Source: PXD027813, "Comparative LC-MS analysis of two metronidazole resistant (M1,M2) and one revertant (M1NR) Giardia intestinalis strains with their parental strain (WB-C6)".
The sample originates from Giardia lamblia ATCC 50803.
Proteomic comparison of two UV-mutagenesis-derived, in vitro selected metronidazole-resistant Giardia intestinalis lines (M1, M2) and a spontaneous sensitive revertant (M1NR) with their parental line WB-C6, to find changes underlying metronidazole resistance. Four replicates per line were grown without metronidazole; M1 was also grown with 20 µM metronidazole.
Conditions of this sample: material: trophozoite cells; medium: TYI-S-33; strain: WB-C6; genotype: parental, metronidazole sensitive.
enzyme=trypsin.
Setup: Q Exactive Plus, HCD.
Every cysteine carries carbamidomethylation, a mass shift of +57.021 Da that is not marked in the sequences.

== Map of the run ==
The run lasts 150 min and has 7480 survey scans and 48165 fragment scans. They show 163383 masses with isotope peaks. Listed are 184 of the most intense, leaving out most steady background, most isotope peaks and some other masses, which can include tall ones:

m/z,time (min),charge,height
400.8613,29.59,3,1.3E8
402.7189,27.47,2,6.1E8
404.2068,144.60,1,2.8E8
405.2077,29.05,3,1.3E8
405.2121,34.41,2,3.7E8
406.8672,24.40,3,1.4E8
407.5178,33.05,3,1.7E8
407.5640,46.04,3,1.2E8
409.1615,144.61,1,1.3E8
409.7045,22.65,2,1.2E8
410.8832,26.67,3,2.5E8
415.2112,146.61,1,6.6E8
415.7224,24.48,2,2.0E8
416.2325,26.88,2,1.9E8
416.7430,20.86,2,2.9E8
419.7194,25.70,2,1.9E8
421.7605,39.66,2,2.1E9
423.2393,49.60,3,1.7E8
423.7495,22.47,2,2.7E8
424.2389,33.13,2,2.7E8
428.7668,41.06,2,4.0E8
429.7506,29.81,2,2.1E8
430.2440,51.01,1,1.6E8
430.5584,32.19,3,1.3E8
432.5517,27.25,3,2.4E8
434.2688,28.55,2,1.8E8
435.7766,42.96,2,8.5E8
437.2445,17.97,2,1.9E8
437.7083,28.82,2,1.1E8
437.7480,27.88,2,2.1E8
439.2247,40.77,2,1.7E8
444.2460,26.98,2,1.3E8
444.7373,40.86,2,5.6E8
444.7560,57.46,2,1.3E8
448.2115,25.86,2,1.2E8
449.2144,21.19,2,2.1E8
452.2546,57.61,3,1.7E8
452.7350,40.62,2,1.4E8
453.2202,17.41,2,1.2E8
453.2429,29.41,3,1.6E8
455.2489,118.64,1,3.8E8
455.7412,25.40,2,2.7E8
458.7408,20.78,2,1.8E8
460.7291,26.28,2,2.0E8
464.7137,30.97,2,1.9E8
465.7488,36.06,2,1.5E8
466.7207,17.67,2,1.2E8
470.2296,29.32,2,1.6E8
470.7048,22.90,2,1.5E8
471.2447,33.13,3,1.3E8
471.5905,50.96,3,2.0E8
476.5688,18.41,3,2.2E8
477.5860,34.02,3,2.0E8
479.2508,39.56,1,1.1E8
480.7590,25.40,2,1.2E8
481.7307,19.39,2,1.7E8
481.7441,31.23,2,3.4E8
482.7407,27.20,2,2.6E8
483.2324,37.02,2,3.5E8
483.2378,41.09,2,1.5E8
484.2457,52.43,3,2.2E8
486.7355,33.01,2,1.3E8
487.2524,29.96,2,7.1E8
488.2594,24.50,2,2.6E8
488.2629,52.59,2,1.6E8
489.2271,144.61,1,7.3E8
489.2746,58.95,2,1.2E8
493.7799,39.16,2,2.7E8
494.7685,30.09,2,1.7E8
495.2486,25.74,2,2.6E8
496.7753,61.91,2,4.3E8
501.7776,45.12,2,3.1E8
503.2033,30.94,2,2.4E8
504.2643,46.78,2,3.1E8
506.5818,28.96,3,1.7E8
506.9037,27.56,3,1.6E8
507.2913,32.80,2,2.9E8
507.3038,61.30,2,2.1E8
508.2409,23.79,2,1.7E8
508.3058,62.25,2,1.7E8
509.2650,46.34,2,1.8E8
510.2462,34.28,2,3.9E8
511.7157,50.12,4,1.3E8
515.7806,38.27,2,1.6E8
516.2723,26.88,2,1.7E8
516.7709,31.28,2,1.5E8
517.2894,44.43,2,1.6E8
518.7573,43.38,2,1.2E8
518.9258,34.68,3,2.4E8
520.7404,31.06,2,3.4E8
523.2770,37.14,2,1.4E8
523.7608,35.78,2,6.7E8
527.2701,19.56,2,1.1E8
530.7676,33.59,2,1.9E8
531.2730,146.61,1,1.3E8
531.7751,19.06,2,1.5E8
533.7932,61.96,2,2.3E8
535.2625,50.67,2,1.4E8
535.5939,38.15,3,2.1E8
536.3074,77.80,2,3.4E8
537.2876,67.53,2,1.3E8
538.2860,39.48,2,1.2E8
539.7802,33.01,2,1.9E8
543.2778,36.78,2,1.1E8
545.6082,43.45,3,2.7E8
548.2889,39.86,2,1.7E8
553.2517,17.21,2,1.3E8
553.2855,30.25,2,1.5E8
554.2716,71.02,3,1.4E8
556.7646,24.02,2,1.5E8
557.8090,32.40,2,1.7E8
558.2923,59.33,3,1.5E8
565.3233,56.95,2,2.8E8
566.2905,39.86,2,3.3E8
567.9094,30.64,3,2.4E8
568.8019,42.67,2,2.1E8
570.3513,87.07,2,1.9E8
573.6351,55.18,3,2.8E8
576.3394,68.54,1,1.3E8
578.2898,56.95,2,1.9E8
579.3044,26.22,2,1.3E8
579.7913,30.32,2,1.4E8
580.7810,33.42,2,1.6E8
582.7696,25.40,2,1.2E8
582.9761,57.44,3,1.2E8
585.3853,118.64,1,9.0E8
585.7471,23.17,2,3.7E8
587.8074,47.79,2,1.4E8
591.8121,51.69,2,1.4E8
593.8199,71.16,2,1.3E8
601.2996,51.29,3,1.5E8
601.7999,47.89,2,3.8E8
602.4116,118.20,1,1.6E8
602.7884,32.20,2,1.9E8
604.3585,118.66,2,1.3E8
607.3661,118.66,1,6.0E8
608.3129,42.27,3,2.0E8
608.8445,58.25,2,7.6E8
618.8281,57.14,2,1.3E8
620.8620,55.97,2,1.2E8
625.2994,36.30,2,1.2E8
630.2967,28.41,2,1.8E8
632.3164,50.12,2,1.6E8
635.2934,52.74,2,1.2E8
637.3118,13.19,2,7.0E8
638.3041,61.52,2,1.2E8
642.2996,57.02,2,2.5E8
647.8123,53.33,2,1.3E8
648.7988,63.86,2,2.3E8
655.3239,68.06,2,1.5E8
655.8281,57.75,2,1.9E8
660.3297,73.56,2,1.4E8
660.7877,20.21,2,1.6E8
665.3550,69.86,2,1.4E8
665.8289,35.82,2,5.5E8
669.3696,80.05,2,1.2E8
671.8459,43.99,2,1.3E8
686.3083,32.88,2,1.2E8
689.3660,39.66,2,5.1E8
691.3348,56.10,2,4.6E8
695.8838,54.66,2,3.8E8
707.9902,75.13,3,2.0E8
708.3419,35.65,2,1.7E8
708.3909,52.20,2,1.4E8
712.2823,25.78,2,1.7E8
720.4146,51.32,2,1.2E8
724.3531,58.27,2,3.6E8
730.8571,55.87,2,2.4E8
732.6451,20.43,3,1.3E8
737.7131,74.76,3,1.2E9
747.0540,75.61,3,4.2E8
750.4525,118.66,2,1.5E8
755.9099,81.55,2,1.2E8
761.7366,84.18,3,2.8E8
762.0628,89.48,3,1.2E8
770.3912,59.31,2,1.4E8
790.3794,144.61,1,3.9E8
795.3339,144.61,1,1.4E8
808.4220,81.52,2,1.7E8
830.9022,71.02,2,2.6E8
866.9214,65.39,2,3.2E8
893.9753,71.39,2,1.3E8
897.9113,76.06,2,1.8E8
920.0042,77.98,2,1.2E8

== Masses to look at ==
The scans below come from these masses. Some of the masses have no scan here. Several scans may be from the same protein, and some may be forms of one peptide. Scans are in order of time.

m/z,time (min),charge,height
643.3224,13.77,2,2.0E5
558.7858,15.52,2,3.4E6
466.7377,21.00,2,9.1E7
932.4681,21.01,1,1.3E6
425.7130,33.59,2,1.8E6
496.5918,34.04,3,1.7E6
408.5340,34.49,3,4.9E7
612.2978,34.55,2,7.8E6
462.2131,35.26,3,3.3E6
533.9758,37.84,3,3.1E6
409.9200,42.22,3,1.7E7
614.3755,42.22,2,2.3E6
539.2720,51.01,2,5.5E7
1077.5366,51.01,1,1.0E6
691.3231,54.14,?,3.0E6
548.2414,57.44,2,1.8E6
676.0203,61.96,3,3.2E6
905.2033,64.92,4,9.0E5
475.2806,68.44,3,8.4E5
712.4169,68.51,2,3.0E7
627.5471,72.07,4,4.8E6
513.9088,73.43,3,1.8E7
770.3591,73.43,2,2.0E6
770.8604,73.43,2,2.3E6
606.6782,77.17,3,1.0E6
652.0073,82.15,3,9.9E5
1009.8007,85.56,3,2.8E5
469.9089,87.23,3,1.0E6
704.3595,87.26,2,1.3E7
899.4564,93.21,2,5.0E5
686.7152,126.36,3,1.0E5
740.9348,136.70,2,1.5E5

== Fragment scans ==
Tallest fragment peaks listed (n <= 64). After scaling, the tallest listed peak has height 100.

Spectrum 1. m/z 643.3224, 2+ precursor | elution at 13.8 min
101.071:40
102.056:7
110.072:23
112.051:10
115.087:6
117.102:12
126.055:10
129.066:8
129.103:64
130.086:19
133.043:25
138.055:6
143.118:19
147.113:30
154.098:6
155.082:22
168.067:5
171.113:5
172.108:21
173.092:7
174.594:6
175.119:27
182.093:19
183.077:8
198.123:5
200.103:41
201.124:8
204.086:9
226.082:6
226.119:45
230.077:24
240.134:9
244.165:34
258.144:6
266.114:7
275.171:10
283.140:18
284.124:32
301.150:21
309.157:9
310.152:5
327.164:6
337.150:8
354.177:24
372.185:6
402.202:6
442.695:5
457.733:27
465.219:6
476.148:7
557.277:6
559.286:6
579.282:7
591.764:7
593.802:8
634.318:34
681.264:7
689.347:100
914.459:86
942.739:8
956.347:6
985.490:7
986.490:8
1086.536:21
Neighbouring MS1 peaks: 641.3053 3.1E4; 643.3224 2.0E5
Fragment annotation: 147.113: y1 | 275.171: y2 | 689.347: y6 | 914.459: y8 | 457.733: y8^2+ | 985.490: y9 | 1086.536: y10 | 579.282: y11^2+ | 200.103: b2 | 301.150: b3 | 372.185: b4 | 129.103: y1-H2O | 130.086: y1-NH3 | 258.144: y2-NH3 | 182.093: b2-H2O | 183.077: b2-NH3 | 283.140: b3-H2O | 284.124: b3-NH3 | 354.177: b4-H2O | 101.071: a1 | 172.108: a2 | 634.318: precursor-H2O^2+ | 155.082: internal AT-H2O | 173.092: internal AT | 198.123: internal PQ-CO | 226.119: internal PQ | 102.056: E immonium | 986.490: y9 M+1
Rank 1: QATAPQPSTEQK
Confidence: 99%
From: Uncharacterized protein (GL50803_0017453, A8B9V1)

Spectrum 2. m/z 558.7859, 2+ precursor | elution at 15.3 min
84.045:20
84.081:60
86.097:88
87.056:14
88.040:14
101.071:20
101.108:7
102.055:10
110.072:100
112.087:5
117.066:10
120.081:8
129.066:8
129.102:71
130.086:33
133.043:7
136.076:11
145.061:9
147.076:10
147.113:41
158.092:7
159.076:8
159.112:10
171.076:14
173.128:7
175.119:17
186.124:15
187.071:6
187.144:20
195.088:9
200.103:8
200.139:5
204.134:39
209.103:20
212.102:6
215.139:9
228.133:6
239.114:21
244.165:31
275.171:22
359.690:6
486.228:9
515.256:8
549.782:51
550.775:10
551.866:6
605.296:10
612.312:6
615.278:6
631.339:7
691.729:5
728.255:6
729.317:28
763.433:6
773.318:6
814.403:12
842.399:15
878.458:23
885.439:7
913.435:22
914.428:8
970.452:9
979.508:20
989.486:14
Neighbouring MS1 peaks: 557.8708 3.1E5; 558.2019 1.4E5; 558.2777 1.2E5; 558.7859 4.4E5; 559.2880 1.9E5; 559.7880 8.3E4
Fragment annotation: 147.113: y1 | 204.134: y2 | 275.171: y3 | 631.339: y6 | 486.228: b4 | 615.278: b5 | 729.317: b6 | 842.399: b7 | 913.435: b8 | 970.452: b9 | 129.102: y1-H2O | 130.086: y1-NH3 | 186.124: y2-H2O | 814.403: a7 | 885.439: a8 | 549.782: precursor-H2O^2+ | 84.045: E-H2O immonium | 84.081: K-NH3 immonium | 86.097: L/I immonium | 87.056: N immonium | 88.040: D immonium | 101.108: K immonium | 102.055: E immonium | 112.087: R-NH3 immonium
Rank 1: RVDDENLAGK
Confidence: 99%
From: FtsJ cell division protein (GL50803_0016993, A8BBN3)

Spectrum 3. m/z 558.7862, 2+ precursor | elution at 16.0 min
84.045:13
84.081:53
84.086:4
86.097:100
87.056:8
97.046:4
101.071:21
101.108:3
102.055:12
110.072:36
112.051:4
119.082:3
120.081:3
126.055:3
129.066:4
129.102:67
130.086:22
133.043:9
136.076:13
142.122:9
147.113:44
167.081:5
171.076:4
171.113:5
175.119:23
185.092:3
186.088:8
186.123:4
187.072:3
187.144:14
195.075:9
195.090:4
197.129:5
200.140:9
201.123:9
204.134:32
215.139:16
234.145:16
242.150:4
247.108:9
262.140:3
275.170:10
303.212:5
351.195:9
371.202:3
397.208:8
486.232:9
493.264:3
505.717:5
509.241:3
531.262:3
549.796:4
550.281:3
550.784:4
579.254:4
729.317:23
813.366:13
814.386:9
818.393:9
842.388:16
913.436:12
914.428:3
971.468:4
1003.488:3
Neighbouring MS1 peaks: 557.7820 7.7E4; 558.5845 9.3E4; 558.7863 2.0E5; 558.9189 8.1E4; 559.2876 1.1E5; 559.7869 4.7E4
The same precursor as scan 2. Recurring here: that scan's b4, b6, b7, b8, y1, y2 and y3.
Fragment annotation: 147.113: y1 | 204.134: y2 | 275.170: y3 | 371.202: b3 | 486.232: b4 | 729.317: b6 | 842.388: b7 | 913.436: b8 | 129.102: y1-H2O | 130.086: y1-NH3 | 186.123: y2-H2O | 550.281: precursor-NH3^2+ | 242.150: internal LAG | 84.045: E-H2O immonium | 84.081: K-NH3 immonium | 86.097: L/I immonium | 87.056: N immonium | 101.108: K immonium | 102.055: E immonium | 550.784: precursor-NH3^2+ M+1
Rank 1: RVDDENLAGK
Confidence: 99%
From: FtsJ cell division protein (GL50803_0016993, A8BBN3)

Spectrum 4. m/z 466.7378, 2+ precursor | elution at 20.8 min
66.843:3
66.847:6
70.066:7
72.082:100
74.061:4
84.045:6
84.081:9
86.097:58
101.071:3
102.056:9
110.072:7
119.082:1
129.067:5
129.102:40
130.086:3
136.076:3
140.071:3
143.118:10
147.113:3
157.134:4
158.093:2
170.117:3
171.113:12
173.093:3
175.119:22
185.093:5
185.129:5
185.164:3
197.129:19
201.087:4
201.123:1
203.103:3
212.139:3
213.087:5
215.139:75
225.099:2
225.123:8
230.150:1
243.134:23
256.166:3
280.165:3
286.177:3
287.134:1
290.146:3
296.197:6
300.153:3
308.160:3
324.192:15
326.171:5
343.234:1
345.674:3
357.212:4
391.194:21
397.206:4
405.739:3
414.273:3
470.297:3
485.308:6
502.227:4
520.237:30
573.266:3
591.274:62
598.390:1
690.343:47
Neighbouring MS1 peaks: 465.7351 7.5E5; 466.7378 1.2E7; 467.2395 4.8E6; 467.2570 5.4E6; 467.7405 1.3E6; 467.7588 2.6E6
Fragment annotation: 175.119: y1 | 290.146: y2 | 391.194: y3 | 520.237: y4 | 591.274: y5 | 690.343: y6 | 345.674: y6^2+ | 243.134: b2 | 158.093: y1-NH3 | 502.227: y4-H2O | 573.266: y5-H2O | 287.134: y5-H2O^2+ | 225.123: b2-H2O | 324.192: b3-H2O | 102.056: a1 | 215.139: a2 | 143.118: internal VA-CO | 171.113: internal VA | 173.093: internal AE-CO | 201.087: internal AE | 72.082: V immonium | 74.061: T immonium | 84.045: E-H2O immonium | 86.097: L/I immonium
Rank 1: EIVAETDR
Confidence: 99%
From: Dynamin (GL50803_0014373, E2RU04)

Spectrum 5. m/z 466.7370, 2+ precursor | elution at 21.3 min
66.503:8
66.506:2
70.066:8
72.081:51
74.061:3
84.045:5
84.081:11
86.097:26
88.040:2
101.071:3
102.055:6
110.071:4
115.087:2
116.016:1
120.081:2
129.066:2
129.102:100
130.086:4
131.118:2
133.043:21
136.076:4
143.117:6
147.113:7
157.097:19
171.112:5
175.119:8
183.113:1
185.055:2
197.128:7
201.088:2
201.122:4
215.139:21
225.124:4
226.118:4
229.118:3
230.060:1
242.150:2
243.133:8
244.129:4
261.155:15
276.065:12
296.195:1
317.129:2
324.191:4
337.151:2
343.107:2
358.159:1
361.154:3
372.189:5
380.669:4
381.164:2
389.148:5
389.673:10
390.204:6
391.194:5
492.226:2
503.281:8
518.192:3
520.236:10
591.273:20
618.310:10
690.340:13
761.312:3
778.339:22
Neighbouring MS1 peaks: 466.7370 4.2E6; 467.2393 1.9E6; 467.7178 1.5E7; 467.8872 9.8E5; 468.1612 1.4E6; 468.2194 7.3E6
The same precursor as scan 4. Recurring here: scan 4's b2, y1, y3, y4, y5 and y6.
Fragment annotation: 175.119: y1 | 391.194: y3 | 520.236: y4 | 591.273: y5 | 690.340: y6 | 243.133: b2 | 225.124: b2-H2O | 324.191: b3-H2O | 102.055: a1 | 215.139: a2 | 72.081: V immonium | 74.061: T immonium | 84.045: E-H2O immonium | 86.097: L/I immonium | 88.040: D immonium
Rank 1: EIVAETDR
Confidence: 98%
From: Dynamin (GL50803_0014373, E2RU04)
Probably co-isolated: GVCDIENK, charge 2, m/z 467.72; its peaks: 147.113: y1 | 157.097: b2 | 261.155: y2 | 317.129: b3 | 503.281: y4 | 618.310: y5 | 778.339: y6

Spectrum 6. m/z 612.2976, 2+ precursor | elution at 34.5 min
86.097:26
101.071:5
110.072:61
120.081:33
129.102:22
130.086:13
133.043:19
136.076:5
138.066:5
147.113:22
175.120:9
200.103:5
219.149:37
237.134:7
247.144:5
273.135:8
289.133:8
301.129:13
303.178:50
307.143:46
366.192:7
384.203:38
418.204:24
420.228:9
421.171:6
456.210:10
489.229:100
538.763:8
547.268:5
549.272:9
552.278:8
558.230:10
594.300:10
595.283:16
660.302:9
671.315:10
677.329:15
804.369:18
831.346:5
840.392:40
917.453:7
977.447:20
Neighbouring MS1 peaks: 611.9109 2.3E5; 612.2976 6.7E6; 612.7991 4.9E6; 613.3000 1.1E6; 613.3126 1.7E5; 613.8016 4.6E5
Fragment annotation: 147.113: y1 | 307.143: y2 | 420.228: y3 | 549.272: y4 | 677.329: y5 | 840.392: y6 | 977.447: y7 | 489.229: y7^2+ | 538.763: y8^2+ | 247.144: b2 | 384.203: b3 | 547.268: b4 | 804.369: b6 | 917.453: b7 | 129.102: y1-H2O | 130.086: y1-NH3 | 289.133: y2-H2O | 660.302: y5-NH3 | 366.192: b3-H2O | 219.149: a2 | 237.134: internal VH | 273.135: internal HY-CO | 301.129: internal HY | 421.171: internal YQE | 558.230: internal HYQE | 86.097: L/I immonium | 101.071: Q immonium | 110.072: H immonium | 120.081: F immonium | 133.043: C(cam) immonium | 136.076: Y immonium
Rank 1: FVHYQEICK
Confidence: 99%
From: Dynamin (GL50803_0014373, E2RU04)

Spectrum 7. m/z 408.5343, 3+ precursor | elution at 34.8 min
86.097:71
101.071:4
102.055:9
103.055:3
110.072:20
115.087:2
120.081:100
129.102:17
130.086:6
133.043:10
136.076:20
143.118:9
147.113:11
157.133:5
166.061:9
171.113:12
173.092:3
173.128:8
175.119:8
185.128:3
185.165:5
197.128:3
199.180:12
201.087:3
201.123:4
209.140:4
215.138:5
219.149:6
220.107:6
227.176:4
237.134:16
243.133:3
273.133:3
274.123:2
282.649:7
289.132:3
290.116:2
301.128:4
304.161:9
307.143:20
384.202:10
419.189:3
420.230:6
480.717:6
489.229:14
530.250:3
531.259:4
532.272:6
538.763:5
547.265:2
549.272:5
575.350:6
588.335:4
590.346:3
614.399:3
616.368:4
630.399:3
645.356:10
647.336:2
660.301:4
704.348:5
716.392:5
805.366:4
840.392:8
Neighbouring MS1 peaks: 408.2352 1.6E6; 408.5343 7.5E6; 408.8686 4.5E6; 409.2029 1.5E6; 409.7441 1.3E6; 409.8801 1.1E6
Same neutral mass as scan 6, in a different charge state and at about the same time. Shared peaks include that scan's b4, y1, y2, y3, y4, y6, y7^2+ and y8^2+.
Fragment annotation: 147.113: y1 | 307.143: y2 | 420.230: y3 | 549.272: y4 | 840.392: y6 | 489.229: y7^2+ | 538.763: y8^2+ | 384.202: b3 | 547.265: b4 | 129.102: y1-H2O | 130.086: y1-NH3 | 289.132: y2-H2O | 290.116: y2-NH3 | 531.259: y4-H2O | 660.301: y5-NH3 | 480.717: y7-NH3^2+ | 219.149: a2 | 209.140: internal VH-CO | 215.138: internal EI-CO | 237.134: internal VH | 243.133: internal EI | 273.133: internal HY-CO | 274.123: internal IC | 301.128: internal HY | 86.097: L/I immonium | 101.071: Q immonium | 102.055: E immonium | 110.072: H immonium | 120.081: F immonium | 133.043: C(cam) immonium | 136.076: Y immonium
Rank 1: FVHYQEICK
Confidence: 99%
From: Dynamin (GL50803_0014373, E2RU04)

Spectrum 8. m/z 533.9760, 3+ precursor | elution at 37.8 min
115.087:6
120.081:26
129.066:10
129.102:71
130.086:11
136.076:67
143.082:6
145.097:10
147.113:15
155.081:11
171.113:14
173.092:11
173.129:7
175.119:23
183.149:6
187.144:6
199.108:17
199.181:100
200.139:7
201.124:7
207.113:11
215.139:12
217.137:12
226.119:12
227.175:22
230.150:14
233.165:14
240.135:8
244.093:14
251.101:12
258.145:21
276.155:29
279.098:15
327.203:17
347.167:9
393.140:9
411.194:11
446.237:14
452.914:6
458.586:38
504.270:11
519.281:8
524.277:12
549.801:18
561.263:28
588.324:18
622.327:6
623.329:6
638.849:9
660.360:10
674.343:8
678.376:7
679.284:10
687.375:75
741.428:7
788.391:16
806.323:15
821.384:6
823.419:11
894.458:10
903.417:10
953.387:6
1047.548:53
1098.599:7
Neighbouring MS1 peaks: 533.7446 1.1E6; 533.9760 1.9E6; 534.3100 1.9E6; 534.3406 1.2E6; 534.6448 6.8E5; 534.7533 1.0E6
Fragment annotation: 147.113: y1 | 276.155: y2 | 519.281: y4 | 1047.548: y9 | 524.277: y9^2+ | 588.324: y10^2+ | 638.849: y11^2+ | 687.375: y12^2+ | 458.586: y12^3+ | 227.175: b2 | 129.102: y1-H2O | 130.086: y1-NH3 | 258.145: y2-H2O | 678.376: y12-H2O^2+ | 199.181: a2 | 327.203: internal PTK | 120.081: F immonium
Rank 1: LIPTKPGQFVKDEK
Confidence: 99%
From: Dynamin (GL50803_0014373, E2RU04)

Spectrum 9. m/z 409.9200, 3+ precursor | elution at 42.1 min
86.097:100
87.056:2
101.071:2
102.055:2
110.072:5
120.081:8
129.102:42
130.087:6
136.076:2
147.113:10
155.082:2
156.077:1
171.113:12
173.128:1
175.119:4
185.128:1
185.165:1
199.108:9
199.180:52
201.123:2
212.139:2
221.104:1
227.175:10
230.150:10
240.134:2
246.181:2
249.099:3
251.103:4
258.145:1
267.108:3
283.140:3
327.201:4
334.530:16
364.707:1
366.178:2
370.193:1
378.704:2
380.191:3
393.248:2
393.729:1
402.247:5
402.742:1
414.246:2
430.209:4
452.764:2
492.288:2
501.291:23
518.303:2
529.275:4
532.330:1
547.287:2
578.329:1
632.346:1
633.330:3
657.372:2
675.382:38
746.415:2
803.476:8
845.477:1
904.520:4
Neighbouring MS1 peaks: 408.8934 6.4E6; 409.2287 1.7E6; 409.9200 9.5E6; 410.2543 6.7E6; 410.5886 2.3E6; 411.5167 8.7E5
Against scan 8, this peptide measures about 372.17 Da lighter. The peaks in common include scan 8's b2 and y1. Shifted by that mass, divided by the ion's charge: that scan's y9 to 675.382 (y6 here), y10^2+ to 402.247 (y7^2+ here), y11^2+ to 452.764 (y8^2+ here), y12^2+ to 501.291 (y9^2+ here), y12^3+ to 334.530 (y9^3+ here).
Fragment annotation: 147.113: y1 | 246.181: y2 | 393.248: y3 | 578.329: y5 | 675.382: y6 | 803.476: y7 | 402.247: y7^2+ | 904.520: y8 | 452.764: y8^2+ | 501.291: y9^2+ | 334.530: y9^3+ | 227.175: b2 | 129.102: y1-H2O | 130.087: y1-NH3 | 393.729: y7-NH3^2+ | 492.288: y9-H2O^2+ | 199.180: a2 | 155.082: internal PG | 171.113: internal PT-CO | 199.108: internal PT | 212.139: internal TK-H2O | 230.150: internal TK | 283.140: internal PGQ | 327.201: internal PTK | 430.209: internal PGQF | 529.275: internal PGQFV | 86.097: L/I immonium | 101.071: Q immonium | 120.081: F immonium
Rank 1: LIPTKPGQFVK
Confidence: 99%
From: Dynamin (GL50803_0014373, E2RU04)

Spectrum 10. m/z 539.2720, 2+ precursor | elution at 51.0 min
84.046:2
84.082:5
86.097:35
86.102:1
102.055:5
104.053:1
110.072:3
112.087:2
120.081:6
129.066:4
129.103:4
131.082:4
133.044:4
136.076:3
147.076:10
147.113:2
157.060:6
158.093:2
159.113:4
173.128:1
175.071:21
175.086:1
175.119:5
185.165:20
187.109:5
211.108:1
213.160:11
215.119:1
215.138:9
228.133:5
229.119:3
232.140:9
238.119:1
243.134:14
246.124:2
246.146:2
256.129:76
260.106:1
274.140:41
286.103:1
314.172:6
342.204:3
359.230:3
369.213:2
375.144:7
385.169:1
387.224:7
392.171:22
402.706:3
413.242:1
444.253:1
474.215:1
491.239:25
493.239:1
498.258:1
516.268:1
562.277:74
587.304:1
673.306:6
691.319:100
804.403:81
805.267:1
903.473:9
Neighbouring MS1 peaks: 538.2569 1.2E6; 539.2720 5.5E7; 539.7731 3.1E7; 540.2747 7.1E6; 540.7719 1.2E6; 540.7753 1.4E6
Fragment annotation: 175.119: y1 | 232.140: y2 | 392.171: y3 | 491.239: y4 | 562.277: y5 | 691.319: y6 | 804.403: y7 | 402.706: y7^2+ | 903.473: y8 | 175.071: b2 | 274.140: b3 | 387.224: b4 | 516.268: b5 | 587.304: b6 | 158.093: y1-NH3 | 375.144: y3-NH3 | 474.215: y4-NH3 | 673.306: y6-H2O | 157.060: b2-H2O | 256.129: b3-H2O | 369.213: b4-H2O | 498.258: b5-H2O | 147.076: a2 | 246.146: a3 | 359.230: a4 | 159.113: internal SV-CO | 185.165: internal VL-CO | 187.109: internal SV | 213.160: internal VL | 215.138: internal LE-CO | 243.134: internal LE | 260.106: internal VC | 314.172: internal LEA | 342.204: internal VLE | 413.242: internal VLEA | 84.046: E-H2O immonium | 86.097: L/I immonium | 102.055: E immonium | 112.087: R-NH3 immonium | 133.044: C(cam) immonium
Rank 1: SSVLEAVCGR
Confidence: 99%
From: Dynamin (GL50803_0014373, E2RU04)

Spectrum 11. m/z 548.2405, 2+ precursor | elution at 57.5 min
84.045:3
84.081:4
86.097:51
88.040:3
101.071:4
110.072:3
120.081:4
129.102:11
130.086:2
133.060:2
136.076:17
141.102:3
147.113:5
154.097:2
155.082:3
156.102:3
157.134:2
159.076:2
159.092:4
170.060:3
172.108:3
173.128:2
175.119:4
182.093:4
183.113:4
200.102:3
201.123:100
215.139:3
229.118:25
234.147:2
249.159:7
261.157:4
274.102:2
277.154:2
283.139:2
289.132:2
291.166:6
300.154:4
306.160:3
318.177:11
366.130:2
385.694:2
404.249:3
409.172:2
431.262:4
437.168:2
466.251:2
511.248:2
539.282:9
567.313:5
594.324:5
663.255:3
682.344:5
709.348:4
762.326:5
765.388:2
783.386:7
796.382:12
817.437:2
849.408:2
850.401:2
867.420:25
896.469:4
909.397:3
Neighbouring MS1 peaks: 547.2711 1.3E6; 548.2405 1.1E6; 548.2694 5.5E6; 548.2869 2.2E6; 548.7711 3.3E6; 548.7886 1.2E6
Fragment annotation: 175.119: y1 | 663.255: y5 | 762.326: y6 | 909.397: y7 | 306.160: a2 | 84.045: E-H2O immonium | 88.040: D immonium | 120.081: F immonium | 159.092: W immonium
Rank 1: WFVDDEER
Confidence: 90%
From: FtsJ cell division protein (GL50803_0016993, A8BBN3)

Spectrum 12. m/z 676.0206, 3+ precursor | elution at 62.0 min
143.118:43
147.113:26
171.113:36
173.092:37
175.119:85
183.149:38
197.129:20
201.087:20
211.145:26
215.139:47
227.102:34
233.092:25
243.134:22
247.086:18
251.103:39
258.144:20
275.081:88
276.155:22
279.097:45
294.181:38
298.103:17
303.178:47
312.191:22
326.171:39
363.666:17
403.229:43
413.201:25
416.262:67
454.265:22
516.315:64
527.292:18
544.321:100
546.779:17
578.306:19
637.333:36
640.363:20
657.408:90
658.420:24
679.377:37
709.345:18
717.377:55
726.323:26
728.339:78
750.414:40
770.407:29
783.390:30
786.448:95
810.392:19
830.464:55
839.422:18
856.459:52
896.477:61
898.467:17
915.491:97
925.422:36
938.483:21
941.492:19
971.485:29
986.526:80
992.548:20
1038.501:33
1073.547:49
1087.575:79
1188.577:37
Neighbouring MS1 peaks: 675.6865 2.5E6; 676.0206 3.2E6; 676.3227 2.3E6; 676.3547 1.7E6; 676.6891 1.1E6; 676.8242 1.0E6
Fragment annotation: 175.119: y1 | 303.178: y2 | 416.262: y3 | 544.321: y4 | 657.408: y5 | 786.448: y6 | 915.491: y7 | 986.526: y8 | 1087.575: y9 | 275.081: b2 | 728.339: b6 | 413.201: b7^2+ | 938.483: b8 | 527.292: y4-NH3 | 898.467: y7-NH3 | 546.779: b10-H2O^2+ | 247.086: a2 | 173.092: internal TA | 183.149: internal PL-CO | 197.129: internal VP | 201.087: internal AE | 211.145: internal PL | 215.139: internal LT | 227.102: internal PE | 243.134: internal EI | 294.181: internal PLT-H2O | 312.191: internal PLT | 326.171: internal PEV | 454.265: internal KPEV
Rank 1: NCKPEVPLTAEEIQLQR selected as M+1
Confidence: 99%
From: FtsJ cell division protein (GL50803_0016993, A8BBN3)

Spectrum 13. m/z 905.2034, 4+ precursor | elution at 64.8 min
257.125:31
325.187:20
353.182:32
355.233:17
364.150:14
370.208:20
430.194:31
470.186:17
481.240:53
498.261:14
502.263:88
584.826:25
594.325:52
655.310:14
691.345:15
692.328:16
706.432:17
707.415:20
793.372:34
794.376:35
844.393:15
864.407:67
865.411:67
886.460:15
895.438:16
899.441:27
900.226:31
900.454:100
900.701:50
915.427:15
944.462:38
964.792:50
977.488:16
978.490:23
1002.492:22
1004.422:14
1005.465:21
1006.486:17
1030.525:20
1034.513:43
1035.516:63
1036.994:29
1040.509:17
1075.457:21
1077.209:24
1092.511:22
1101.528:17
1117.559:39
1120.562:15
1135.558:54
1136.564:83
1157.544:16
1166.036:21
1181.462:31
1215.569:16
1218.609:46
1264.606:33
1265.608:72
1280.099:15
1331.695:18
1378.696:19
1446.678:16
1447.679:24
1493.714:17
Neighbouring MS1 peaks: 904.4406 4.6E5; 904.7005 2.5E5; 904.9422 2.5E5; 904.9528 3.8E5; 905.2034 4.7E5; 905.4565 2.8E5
Fragment annotation: 502.263: y5 | 886.460: y8 | 1030.525: y10 | 1117.559: y11 | 1218.609: y12 | 1331.695: y13 | 944.462: y18^2+ | 1036.994: y20^2+ | 1101.528: y21^2+ | 1166.036: y22^2+ | 1215.569: y23^2+ | 1280.099: y24^2+ | 1446.678: y27^2+ | 964.792: y27^3+ | 1002.492: y28^3+ | 1120.562: y31^3+ | 257.125: b2 | 370.208: b3 | 498.261: b4 | 1493.714: b27^2+ | 1092.511: y21-H2O^2+ | 353.182: b3-NH3 | 481.240: b4-NH3 | 594.325: b5-NH3 | 706.432: b6-H2O | 707.415: b6-NH3 | 584.826: b10-H2O^2+ | 900.454: precursor-NH3^4+ | 355.233: internal IQL | 470.186: internal PDEQ | 691.345: internal PVHEVE | 900.701: precursor-NH3^4+ M+1
Rank 1: QQIQLLPVHEVEEGQSPDEQLTSGSQQKPGSNK selected as M+2
Confidence: 99%
From: FtsJ cell division protein (GL50803_0016993, A8BBN3)

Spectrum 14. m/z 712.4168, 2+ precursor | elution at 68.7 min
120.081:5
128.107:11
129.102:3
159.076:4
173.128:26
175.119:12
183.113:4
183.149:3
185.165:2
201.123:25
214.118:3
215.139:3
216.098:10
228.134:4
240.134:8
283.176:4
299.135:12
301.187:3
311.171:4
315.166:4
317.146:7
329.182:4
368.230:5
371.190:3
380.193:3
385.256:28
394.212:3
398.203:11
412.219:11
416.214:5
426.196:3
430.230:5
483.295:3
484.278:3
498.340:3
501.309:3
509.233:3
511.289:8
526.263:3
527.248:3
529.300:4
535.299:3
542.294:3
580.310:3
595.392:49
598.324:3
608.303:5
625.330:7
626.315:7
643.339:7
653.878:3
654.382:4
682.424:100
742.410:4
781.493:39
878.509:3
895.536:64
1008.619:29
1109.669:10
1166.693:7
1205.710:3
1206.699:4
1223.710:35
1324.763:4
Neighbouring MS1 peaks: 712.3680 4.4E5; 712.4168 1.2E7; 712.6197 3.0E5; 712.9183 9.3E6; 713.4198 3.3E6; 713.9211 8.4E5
Fragment annotation: 175.119: y1 | 385.256: y3 | 498.340: y4 | 595.392: y5 | 682.424: y6 | 781.493: y7 | 895.536: y8 | 1008.619: y9 | 1109.669: y10 | 1166.693: y11 | 1223.710: y12 | 1324.763: y13 | 201.123: b2 | 315.166: b4 | 416.214: b5 | 529.300: b6 | 643.339: b7 | 742.410: b8 | 368.230: y3-NH3 | 878.509: y8-NH3 | 1205.710: y12-H2O | 653.878: y13-H2O^2+ | 183.113: b2-H2O | 240.134: b3-H2O | 398.203: b5-H2O | 511.289: b6-H2O | 625.330: b7-H2O | 626.315: b7-NH3 | 173.128: a2 | 159.076: internal TG | 214.118: internal NV | 215.139: internal TL | 216.098: internal TGG | 228.134: internal LN | 311.171: internal TLN-H2O | 317.146: internal TGGT | 329.182: internal TLN | 654.382: y13-H2O^2+ M+1
Rank 1: VTGGTLNVSPLPIR
Confidence: 99%
From: Dynamin (GL50803_0014373, E2RU04)

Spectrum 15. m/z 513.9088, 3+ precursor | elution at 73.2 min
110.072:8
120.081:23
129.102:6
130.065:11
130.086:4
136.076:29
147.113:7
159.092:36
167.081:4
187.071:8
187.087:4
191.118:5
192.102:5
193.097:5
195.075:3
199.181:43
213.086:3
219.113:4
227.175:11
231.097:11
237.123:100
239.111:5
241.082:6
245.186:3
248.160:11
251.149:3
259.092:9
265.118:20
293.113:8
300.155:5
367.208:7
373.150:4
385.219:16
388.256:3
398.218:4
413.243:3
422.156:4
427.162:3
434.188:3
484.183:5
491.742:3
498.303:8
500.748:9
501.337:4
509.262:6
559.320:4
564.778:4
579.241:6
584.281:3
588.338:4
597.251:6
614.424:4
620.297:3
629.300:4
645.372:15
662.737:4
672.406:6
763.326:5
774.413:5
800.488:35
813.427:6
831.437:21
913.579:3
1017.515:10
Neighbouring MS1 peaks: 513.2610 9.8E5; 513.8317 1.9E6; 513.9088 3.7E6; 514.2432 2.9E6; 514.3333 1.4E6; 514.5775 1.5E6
Fragment annotation: 147.113: y1 | 248.160: y2 | 385.219: y3 | 498.303: y4 | 645.372: y5 | 774.413: y6 | 831.437: y7 | 1017.515: y8 | 509.262: y8^2+ | 265.118: b2 | 129.102: y1-H2O | 130.086: y1-NH3 | 367.208: y3-H2O | 813.427: y7-H2O | 500.748: y8-NH3^2+ | 564.778: y9-H2O^2+ | 629.300: y10-H2O^2+ | 237.123: a2 | 187.071: internal GE | 231.097: internal EE-CO | 239.111: internal HT | 241.082: internal EE-H2O | 251.149: internal LH | 259.092: internal EE | 293.113: internal YE | 373.150: internal EWG | 398.218: internal FLH | 422.156: internal YEE | 110.072: H immonium | 120.081: F immonium | 136.076: Y immonium | 159.092: W immonium
Rank 1: TYEEWGEFLHTK
Confidence: 99%
From: Dynamin (GL50803_0014373, E2RU04)
Probably co-isolated: LIGEIIQLK, charge 2, m/z 513.83; its peaks: 227.175: b2 | 388.256: y3 | 501.337: y4 | 614.424: y5 | 800.488: y7

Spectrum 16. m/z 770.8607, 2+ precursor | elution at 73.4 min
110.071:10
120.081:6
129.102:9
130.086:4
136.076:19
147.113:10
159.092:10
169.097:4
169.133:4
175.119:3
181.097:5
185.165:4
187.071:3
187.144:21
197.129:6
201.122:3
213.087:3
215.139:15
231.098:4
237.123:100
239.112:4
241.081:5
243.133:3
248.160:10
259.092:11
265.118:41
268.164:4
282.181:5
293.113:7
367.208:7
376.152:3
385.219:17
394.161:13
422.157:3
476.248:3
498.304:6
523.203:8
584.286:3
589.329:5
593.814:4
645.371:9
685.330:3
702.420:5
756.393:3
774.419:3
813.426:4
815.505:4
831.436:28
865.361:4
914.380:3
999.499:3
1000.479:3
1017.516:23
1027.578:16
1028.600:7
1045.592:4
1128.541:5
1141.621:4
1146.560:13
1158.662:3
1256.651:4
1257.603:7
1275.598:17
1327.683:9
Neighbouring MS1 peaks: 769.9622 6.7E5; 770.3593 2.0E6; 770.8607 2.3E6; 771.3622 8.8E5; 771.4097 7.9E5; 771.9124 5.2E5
Fragment annotation: 147.113: y1 | 248.160: y2 | 385.219: y3 | 498.304: y4 | 645.371: y5 | 774.419: y6 | 831.436: y7 | 1017.516: y8 | 1146.560: y9 | 1275.598: y10 | 265.118: b2 | 394.161: b3 | 523.203: b4 | 129.102: y1-H2O | 130.086: y1-NH3 | 367.208: y3-H2O | 813.426: y7-H2O | 999.499: y8-H2O | 1128.541: y9-H2O | 376.152: b3-H2O | 237.123: a2 | 187.071: internal GE | 231.098: internal EE-CO | 239.112: internal HT | 241.081: internal EE-H2O | 259.092: internal EE | 293.113: internal YE | 422.157: internal YEE | 110.071: H immonium | 120.081: F immonium | 136.076: Y immonium | 159.092: W immonium
Rank 1: TYEEWGEFLHTK selected as M+1
Confidence: 99%
From: Dynamin (GL50803_0014373, E2RU04)

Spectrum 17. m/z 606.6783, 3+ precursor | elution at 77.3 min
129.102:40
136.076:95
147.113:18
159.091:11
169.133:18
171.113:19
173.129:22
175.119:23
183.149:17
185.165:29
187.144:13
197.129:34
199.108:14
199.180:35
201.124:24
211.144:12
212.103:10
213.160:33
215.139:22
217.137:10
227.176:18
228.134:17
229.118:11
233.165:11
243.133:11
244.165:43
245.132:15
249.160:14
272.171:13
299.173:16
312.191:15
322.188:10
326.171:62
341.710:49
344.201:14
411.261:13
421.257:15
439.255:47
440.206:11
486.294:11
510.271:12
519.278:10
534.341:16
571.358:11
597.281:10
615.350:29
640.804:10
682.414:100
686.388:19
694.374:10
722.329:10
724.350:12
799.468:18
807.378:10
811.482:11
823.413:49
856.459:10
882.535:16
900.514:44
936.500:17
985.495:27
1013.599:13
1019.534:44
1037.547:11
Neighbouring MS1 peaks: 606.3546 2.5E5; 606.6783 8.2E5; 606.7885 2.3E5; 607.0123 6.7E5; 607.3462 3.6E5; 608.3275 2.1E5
Fragment annotation: 147.113: y1 | 244.165: y2 | 486.294: y4 | 682.414: y6 | 341.710: y6^2+ | 882.535: y8 | 213.160: b2 | 421.257: b4 | 534.341: b5 | 694.374: b6 | 823.413: b7 | 936.500: b8 | 1037.547: b9 | 519.278: b9^2+ | 129.102: y1-H2O | 1019.534: b9-H2O | 510.271: b9-H2O^2+ | 185.165: a2 | 322.188: internal IAH | 326.171: internal PVE | 411.261: internal ITVP | 439.255: internal PVEI
Rank 1: VIAHICEITVPVEIPK
Confidence: 99%
From: FtsJ cell division protein (GL50803_0016993, A8BBN3)

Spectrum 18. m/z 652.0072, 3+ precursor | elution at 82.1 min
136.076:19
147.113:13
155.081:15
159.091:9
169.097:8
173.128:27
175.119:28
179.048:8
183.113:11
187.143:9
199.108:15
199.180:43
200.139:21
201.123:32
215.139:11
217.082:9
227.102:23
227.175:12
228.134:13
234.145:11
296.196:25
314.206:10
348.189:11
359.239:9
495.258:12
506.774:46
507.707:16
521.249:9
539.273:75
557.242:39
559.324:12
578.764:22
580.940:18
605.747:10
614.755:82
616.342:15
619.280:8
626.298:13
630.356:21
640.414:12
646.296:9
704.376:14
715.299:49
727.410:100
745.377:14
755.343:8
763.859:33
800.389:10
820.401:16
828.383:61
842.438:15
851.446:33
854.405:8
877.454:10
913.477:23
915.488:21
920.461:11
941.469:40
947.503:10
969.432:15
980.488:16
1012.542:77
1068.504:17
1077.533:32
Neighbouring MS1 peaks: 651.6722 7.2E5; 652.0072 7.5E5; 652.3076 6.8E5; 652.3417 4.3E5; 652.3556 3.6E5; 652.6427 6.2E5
Fragment annotation: 175.119: y1 | 616.342: y5 | 745.377: y6 | 915.488: y8 | 1012.542: y9 | 506.774: y9^2+ | 715.299: b7 | 828.383: b8 | 941.469: b9 | 1077.533: b11-H2O | 539.273: b11-H2O^2+ | 800.389: a8 | 913.477: a9
Rank 1: RGDGEAELIPGLEEAIQR selected as M+1
Confidence: 90%
From: FtsJ cell division protein (GL50803_0016993, A8BBN3)

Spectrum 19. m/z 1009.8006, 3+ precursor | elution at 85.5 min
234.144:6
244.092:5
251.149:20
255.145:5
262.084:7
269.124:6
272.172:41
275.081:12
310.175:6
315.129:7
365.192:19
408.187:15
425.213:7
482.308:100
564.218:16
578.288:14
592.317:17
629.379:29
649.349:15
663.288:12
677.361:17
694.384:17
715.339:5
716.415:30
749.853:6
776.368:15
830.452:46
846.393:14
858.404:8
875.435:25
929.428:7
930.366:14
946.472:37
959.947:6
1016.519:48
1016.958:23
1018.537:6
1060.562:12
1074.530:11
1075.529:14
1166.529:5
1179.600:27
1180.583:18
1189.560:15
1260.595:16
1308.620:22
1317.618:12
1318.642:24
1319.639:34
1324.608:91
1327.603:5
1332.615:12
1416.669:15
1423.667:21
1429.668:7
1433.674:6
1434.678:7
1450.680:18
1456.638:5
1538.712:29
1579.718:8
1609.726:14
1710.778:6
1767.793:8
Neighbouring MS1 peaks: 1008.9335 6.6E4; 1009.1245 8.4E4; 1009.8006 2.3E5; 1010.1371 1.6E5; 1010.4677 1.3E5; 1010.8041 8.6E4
Fragment annotation: 272.172: y2 | 482.308: y4 | 629.379: y5 | 716.415: y6 | 830.452: y7 | 1016.519: y8 | 1179.600: y9 | 1308.620: y10 | 1423.667: y11 | 1609.726: y13 | 1710.778: y14 | 1767.793: y15 | 251.149: b2 | 365.192: b3 | 592.317: b5 | 649.349: b6 | 875.435: b8 | 946.472: b9 | 1074.530: b10 | 1189.560: b11 | 1260.595: b12 | 1317.618: b13 | 255.145: y2-NH3 | 858.404: b8-NH3 | 244.092: internal QD | 269.124: internal NGP | 315.129: internal AQD | 1075.529: b10 M+1
Rank 1: LHNINGPEAQDAGTADDEYWNSFPLPR
Confidence: 99%
From: FtsJ cell division protein (GL50803_0016993, A8BBN3)

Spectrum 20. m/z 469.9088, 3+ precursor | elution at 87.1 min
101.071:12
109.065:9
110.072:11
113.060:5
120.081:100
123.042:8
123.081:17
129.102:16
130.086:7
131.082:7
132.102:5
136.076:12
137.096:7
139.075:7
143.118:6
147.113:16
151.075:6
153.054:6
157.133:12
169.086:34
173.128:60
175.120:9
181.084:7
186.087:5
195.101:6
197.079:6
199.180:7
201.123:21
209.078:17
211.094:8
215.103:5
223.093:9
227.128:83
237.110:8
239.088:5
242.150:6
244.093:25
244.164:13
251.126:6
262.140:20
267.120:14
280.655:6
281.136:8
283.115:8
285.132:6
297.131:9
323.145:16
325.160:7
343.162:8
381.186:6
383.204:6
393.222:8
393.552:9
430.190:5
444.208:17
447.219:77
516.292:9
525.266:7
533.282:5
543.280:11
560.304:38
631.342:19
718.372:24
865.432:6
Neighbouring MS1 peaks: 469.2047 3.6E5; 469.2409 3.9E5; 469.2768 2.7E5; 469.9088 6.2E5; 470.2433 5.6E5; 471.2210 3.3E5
Fragment annotation: 147.113: y1 | 262.140: y2 | 447.219: y4 | 560.304: y5 | 280.655: y5^2+ | 631.342: y6 | 718.372: y7 | 201.123: b2 | 444.208: b4 | 543.280: b5 | 129.102: y1-H2O | 130.086: y1-NH3 | 430.190: y4-NH3 | 525.266: b5-H2O | 173.128: a2 | 186.087: internal GQ | 215.103: internal DV | 242.150: internal LQ | 244.093: internal QD | 343.162: internal QDV | 101.071: Q immonium | 120.081: F immonium
Rank 1: SLQDVFSAIGQDK
Confidence: 99%
From: Dynamin (GL50803_0014373, E2RU04)

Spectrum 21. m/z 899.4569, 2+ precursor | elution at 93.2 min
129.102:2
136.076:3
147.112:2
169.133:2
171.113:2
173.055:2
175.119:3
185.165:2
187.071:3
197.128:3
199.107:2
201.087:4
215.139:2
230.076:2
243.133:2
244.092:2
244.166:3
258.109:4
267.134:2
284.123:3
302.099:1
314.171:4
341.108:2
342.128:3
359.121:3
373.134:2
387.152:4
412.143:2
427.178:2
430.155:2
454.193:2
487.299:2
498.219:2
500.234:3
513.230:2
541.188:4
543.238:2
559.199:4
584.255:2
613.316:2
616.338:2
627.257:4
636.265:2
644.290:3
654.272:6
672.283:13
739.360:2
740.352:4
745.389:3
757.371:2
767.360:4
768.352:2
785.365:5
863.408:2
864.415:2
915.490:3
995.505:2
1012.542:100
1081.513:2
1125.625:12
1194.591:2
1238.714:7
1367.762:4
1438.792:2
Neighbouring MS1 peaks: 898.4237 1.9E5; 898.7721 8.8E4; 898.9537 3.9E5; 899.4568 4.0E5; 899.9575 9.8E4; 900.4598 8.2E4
Fragment annotation: 175.119: y1 | 487.299: y4 | 616.338: y5 | 745.389: y6 | 915.490: y8 | 1012.542: y9 | 1125.625: y10 | 1238.714: y11 | 1367.762: y12 | 1438.792: y13 | 173.055: b2 | 230.076: b3 | 359.121: b4 | 430.155: b5 | 559.199: b6 | 672.283: b7 | 785.365: b8 | 995.505: y9-NH3 | 341.108: b4-H2O | 412.143: b5-H2O | 541.188: b6-H2O | 654.272: b7-H2O | 767.360: b8-H2O | 864.415: b9-H2O | 644.290: a7 | 757.371: a8 | 171.113: internal GL | 187.071: internal GE | 201.087: internal EA | 215.139: internal EL-CO | 243.133: internal EL | 258.109: internal GEA | 302.099: internal DGE | 314.171: internal AEL | 373.134: internal DGEA | 387.152: internal GEAE
Rank 1: GDGEAELIPGLEEAIQR selected as M+1
Confidence: 99%
From: FtsJ cell division protein (GL50803_0016993, A8BBN3)

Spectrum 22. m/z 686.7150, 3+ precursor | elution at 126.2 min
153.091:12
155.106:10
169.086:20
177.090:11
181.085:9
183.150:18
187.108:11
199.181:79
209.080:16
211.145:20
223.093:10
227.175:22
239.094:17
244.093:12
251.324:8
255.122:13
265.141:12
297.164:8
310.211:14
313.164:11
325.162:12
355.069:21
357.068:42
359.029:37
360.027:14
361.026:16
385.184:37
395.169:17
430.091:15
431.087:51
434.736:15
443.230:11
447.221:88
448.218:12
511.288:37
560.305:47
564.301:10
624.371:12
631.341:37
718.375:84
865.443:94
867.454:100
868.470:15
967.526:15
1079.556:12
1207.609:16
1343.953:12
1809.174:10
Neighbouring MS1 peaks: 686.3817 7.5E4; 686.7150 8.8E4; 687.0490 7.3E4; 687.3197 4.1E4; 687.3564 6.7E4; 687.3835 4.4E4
Fragment annotation: 447.221: y4 | 560.305: y5 | 631.341: y6 | 718.375: y7 | 865.443: y8 | 1207.609: y11 | 867.454: y16^2+ | 227.175: b2 | 199.181: a2 | 183.150: internal IP-CO | 211.145: internal IP | 244.093: internal QD | 310.211: internal PIV | 511.288: internal PIVNS | 624.371: internal PIVNSL
Rank 1: LIPIVNSLQDVFSAIGQDK selected as M+1
Confidence: 99%
From: Dynamin (GL50803_0014373, E2RU04)

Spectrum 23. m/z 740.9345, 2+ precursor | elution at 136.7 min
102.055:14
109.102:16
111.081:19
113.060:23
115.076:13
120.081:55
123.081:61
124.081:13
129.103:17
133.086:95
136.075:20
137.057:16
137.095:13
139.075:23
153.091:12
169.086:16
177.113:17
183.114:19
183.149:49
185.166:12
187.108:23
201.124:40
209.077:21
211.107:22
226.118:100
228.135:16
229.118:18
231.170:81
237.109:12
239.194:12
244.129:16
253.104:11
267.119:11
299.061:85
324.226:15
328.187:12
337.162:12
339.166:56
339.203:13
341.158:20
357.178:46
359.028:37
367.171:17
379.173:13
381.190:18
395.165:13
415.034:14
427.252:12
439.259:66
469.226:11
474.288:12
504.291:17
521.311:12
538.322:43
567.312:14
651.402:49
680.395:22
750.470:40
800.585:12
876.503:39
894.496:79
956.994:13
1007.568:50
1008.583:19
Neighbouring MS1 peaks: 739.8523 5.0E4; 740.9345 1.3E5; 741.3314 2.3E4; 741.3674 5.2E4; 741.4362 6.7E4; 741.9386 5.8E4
Fragment annotation: 231.170: y2 | 474.288: y5 | 229.118: b2 | 357.178: b3 | 567.312: b5 | 680.395: b6 | 894.496: b8 | 1007.568: b9 | 211.107: b2-H2O | 339.166: b3-H2O | 102.055: a1 | 201.124: a2 | 226.118: internal VGS-H2O | 244.129: internal VGS | 324.226: internal PIL | 328.187: internal LDV | 339.203: internal QPI | 427.252: internal DVLV | 538.322: internal PILDV | 651.402: internal PILDVL
Rank 1: EVQPILDVLVGSVL
Confidence: 99%
From: Radial spoke protein 3 (GL50803_0016450, A8BRS8)

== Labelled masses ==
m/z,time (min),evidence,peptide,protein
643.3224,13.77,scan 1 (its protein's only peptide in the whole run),QATAPQPSTEQK,Uncharacterized protein (A8B9V1) (rests on one peptide)
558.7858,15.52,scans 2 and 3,RVDDENLAGK,FtsJ cell division protein (A8BBN3)
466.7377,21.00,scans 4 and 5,EIVAETDR,Dynamin (E2RU04)
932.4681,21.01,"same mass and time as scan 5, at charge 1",EIVAETDR,Dynamin (E2RU04)
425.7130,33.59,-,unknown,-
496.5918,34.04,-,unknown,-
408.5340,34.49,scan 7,FVHYQEICK,Dynamin (E2RU04)
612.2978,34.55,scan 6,FVHYQEICK,Dynamin (E2RU04)
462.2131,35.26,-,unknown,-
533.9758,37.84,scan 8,LIPTKPGQFVKDEK,Dynamin (E2RU04)
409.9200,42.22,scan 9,LIPTKPGQFVK,Dynamin (E2RU04)
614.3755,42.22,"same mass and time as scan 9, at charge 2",LIPTKPGQFVK,Dynamin (E2RU04)
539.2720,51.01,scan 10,SSVLEAVCGR,Dynamin (E2RU04)
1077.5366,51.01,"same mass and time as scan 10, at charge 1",SSVLEAVCGR,Dynamin (E2RU04)
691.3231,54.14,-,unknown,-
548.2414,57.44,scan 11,WFVDDEER,FtsJ cell division protein (A8BBN3)
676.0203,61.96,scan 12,NCKPEVPLTAEEIQLQR selected as M+1,FtsJ cell division protein (A8BBN3)
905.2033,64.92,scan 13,QQIQLLPVHEVEEGQSPDEQLTSGSQQKPGSNK selected as M+2,FtsJ cell division protein (A8BBN3)
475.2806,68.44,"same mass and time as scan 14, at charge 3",VTGGTLNVSPLPIR,Dynamin (E2RU04)
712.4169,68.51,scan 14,VTGGTLNVSPLPIR,Dynamin (E2RU04)
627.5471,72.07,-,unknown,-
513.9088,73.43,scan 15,TYEEWGEFLHTK,Dynamin (E2RU04)
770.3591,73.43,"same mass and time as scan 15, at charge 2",TYEEWGEFLHTK,Dynamin (E2RU04)
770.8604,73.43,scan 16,TYEEWGEFLHTK selected as M+1,Dynamin (E2RU04)
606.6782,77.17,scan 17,VIAHICEITVPVEIPK,FtsJ cell division protein (A8BBN3)
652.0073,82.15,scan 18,RGDGEAELIPGLEEAIQR selected as M+1,FtsJ cell division protein (A8BBN3)
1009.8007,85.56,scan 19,LHNINGPEAQDAGTADDEYWNSFPLPR,FtsJ cell division protein (A8BBN3)
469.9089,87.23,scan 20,SLQDVFSAIGQDK,Dynamin (E2RU04)
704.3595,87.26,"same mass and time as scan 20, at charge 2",SLQDVFSAIGQDK,Dynamin (E2RU04)
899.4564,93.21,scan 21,GDGEAELIPGLEEAIQR selected as M+1,FtsJ cell division protein (A8BBN3)
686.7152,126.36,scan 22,LIPIVNSLQDVFSAIGQDK selected as M+1,Dynamin (E2RU04)
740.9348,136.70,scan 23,EVQPILDVLVGSVL,Radial spoke protein 3 (A8BRS8)

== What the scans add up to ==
- Scans 2, 3, 11, 12, 13, 17, 18, 19 and 21: 8 peptides of FtsJ cell division protein (GL50803_0016993, A8BBN3). These scans cover residues 383-398, 562-579, 672-681, 703-729, 778-810 and 919-943 of its 1084 residues.
- Scans 4, 5, 6, 7, 8, 9, 10, 14, 15, 16, 20 and 22: 9 peptides of Dynamin (GL50803_0014373, E2RU04). These scans cover residues 7-25, 44-53, 72-85, 88-99 and 103-133 of its 732 residues.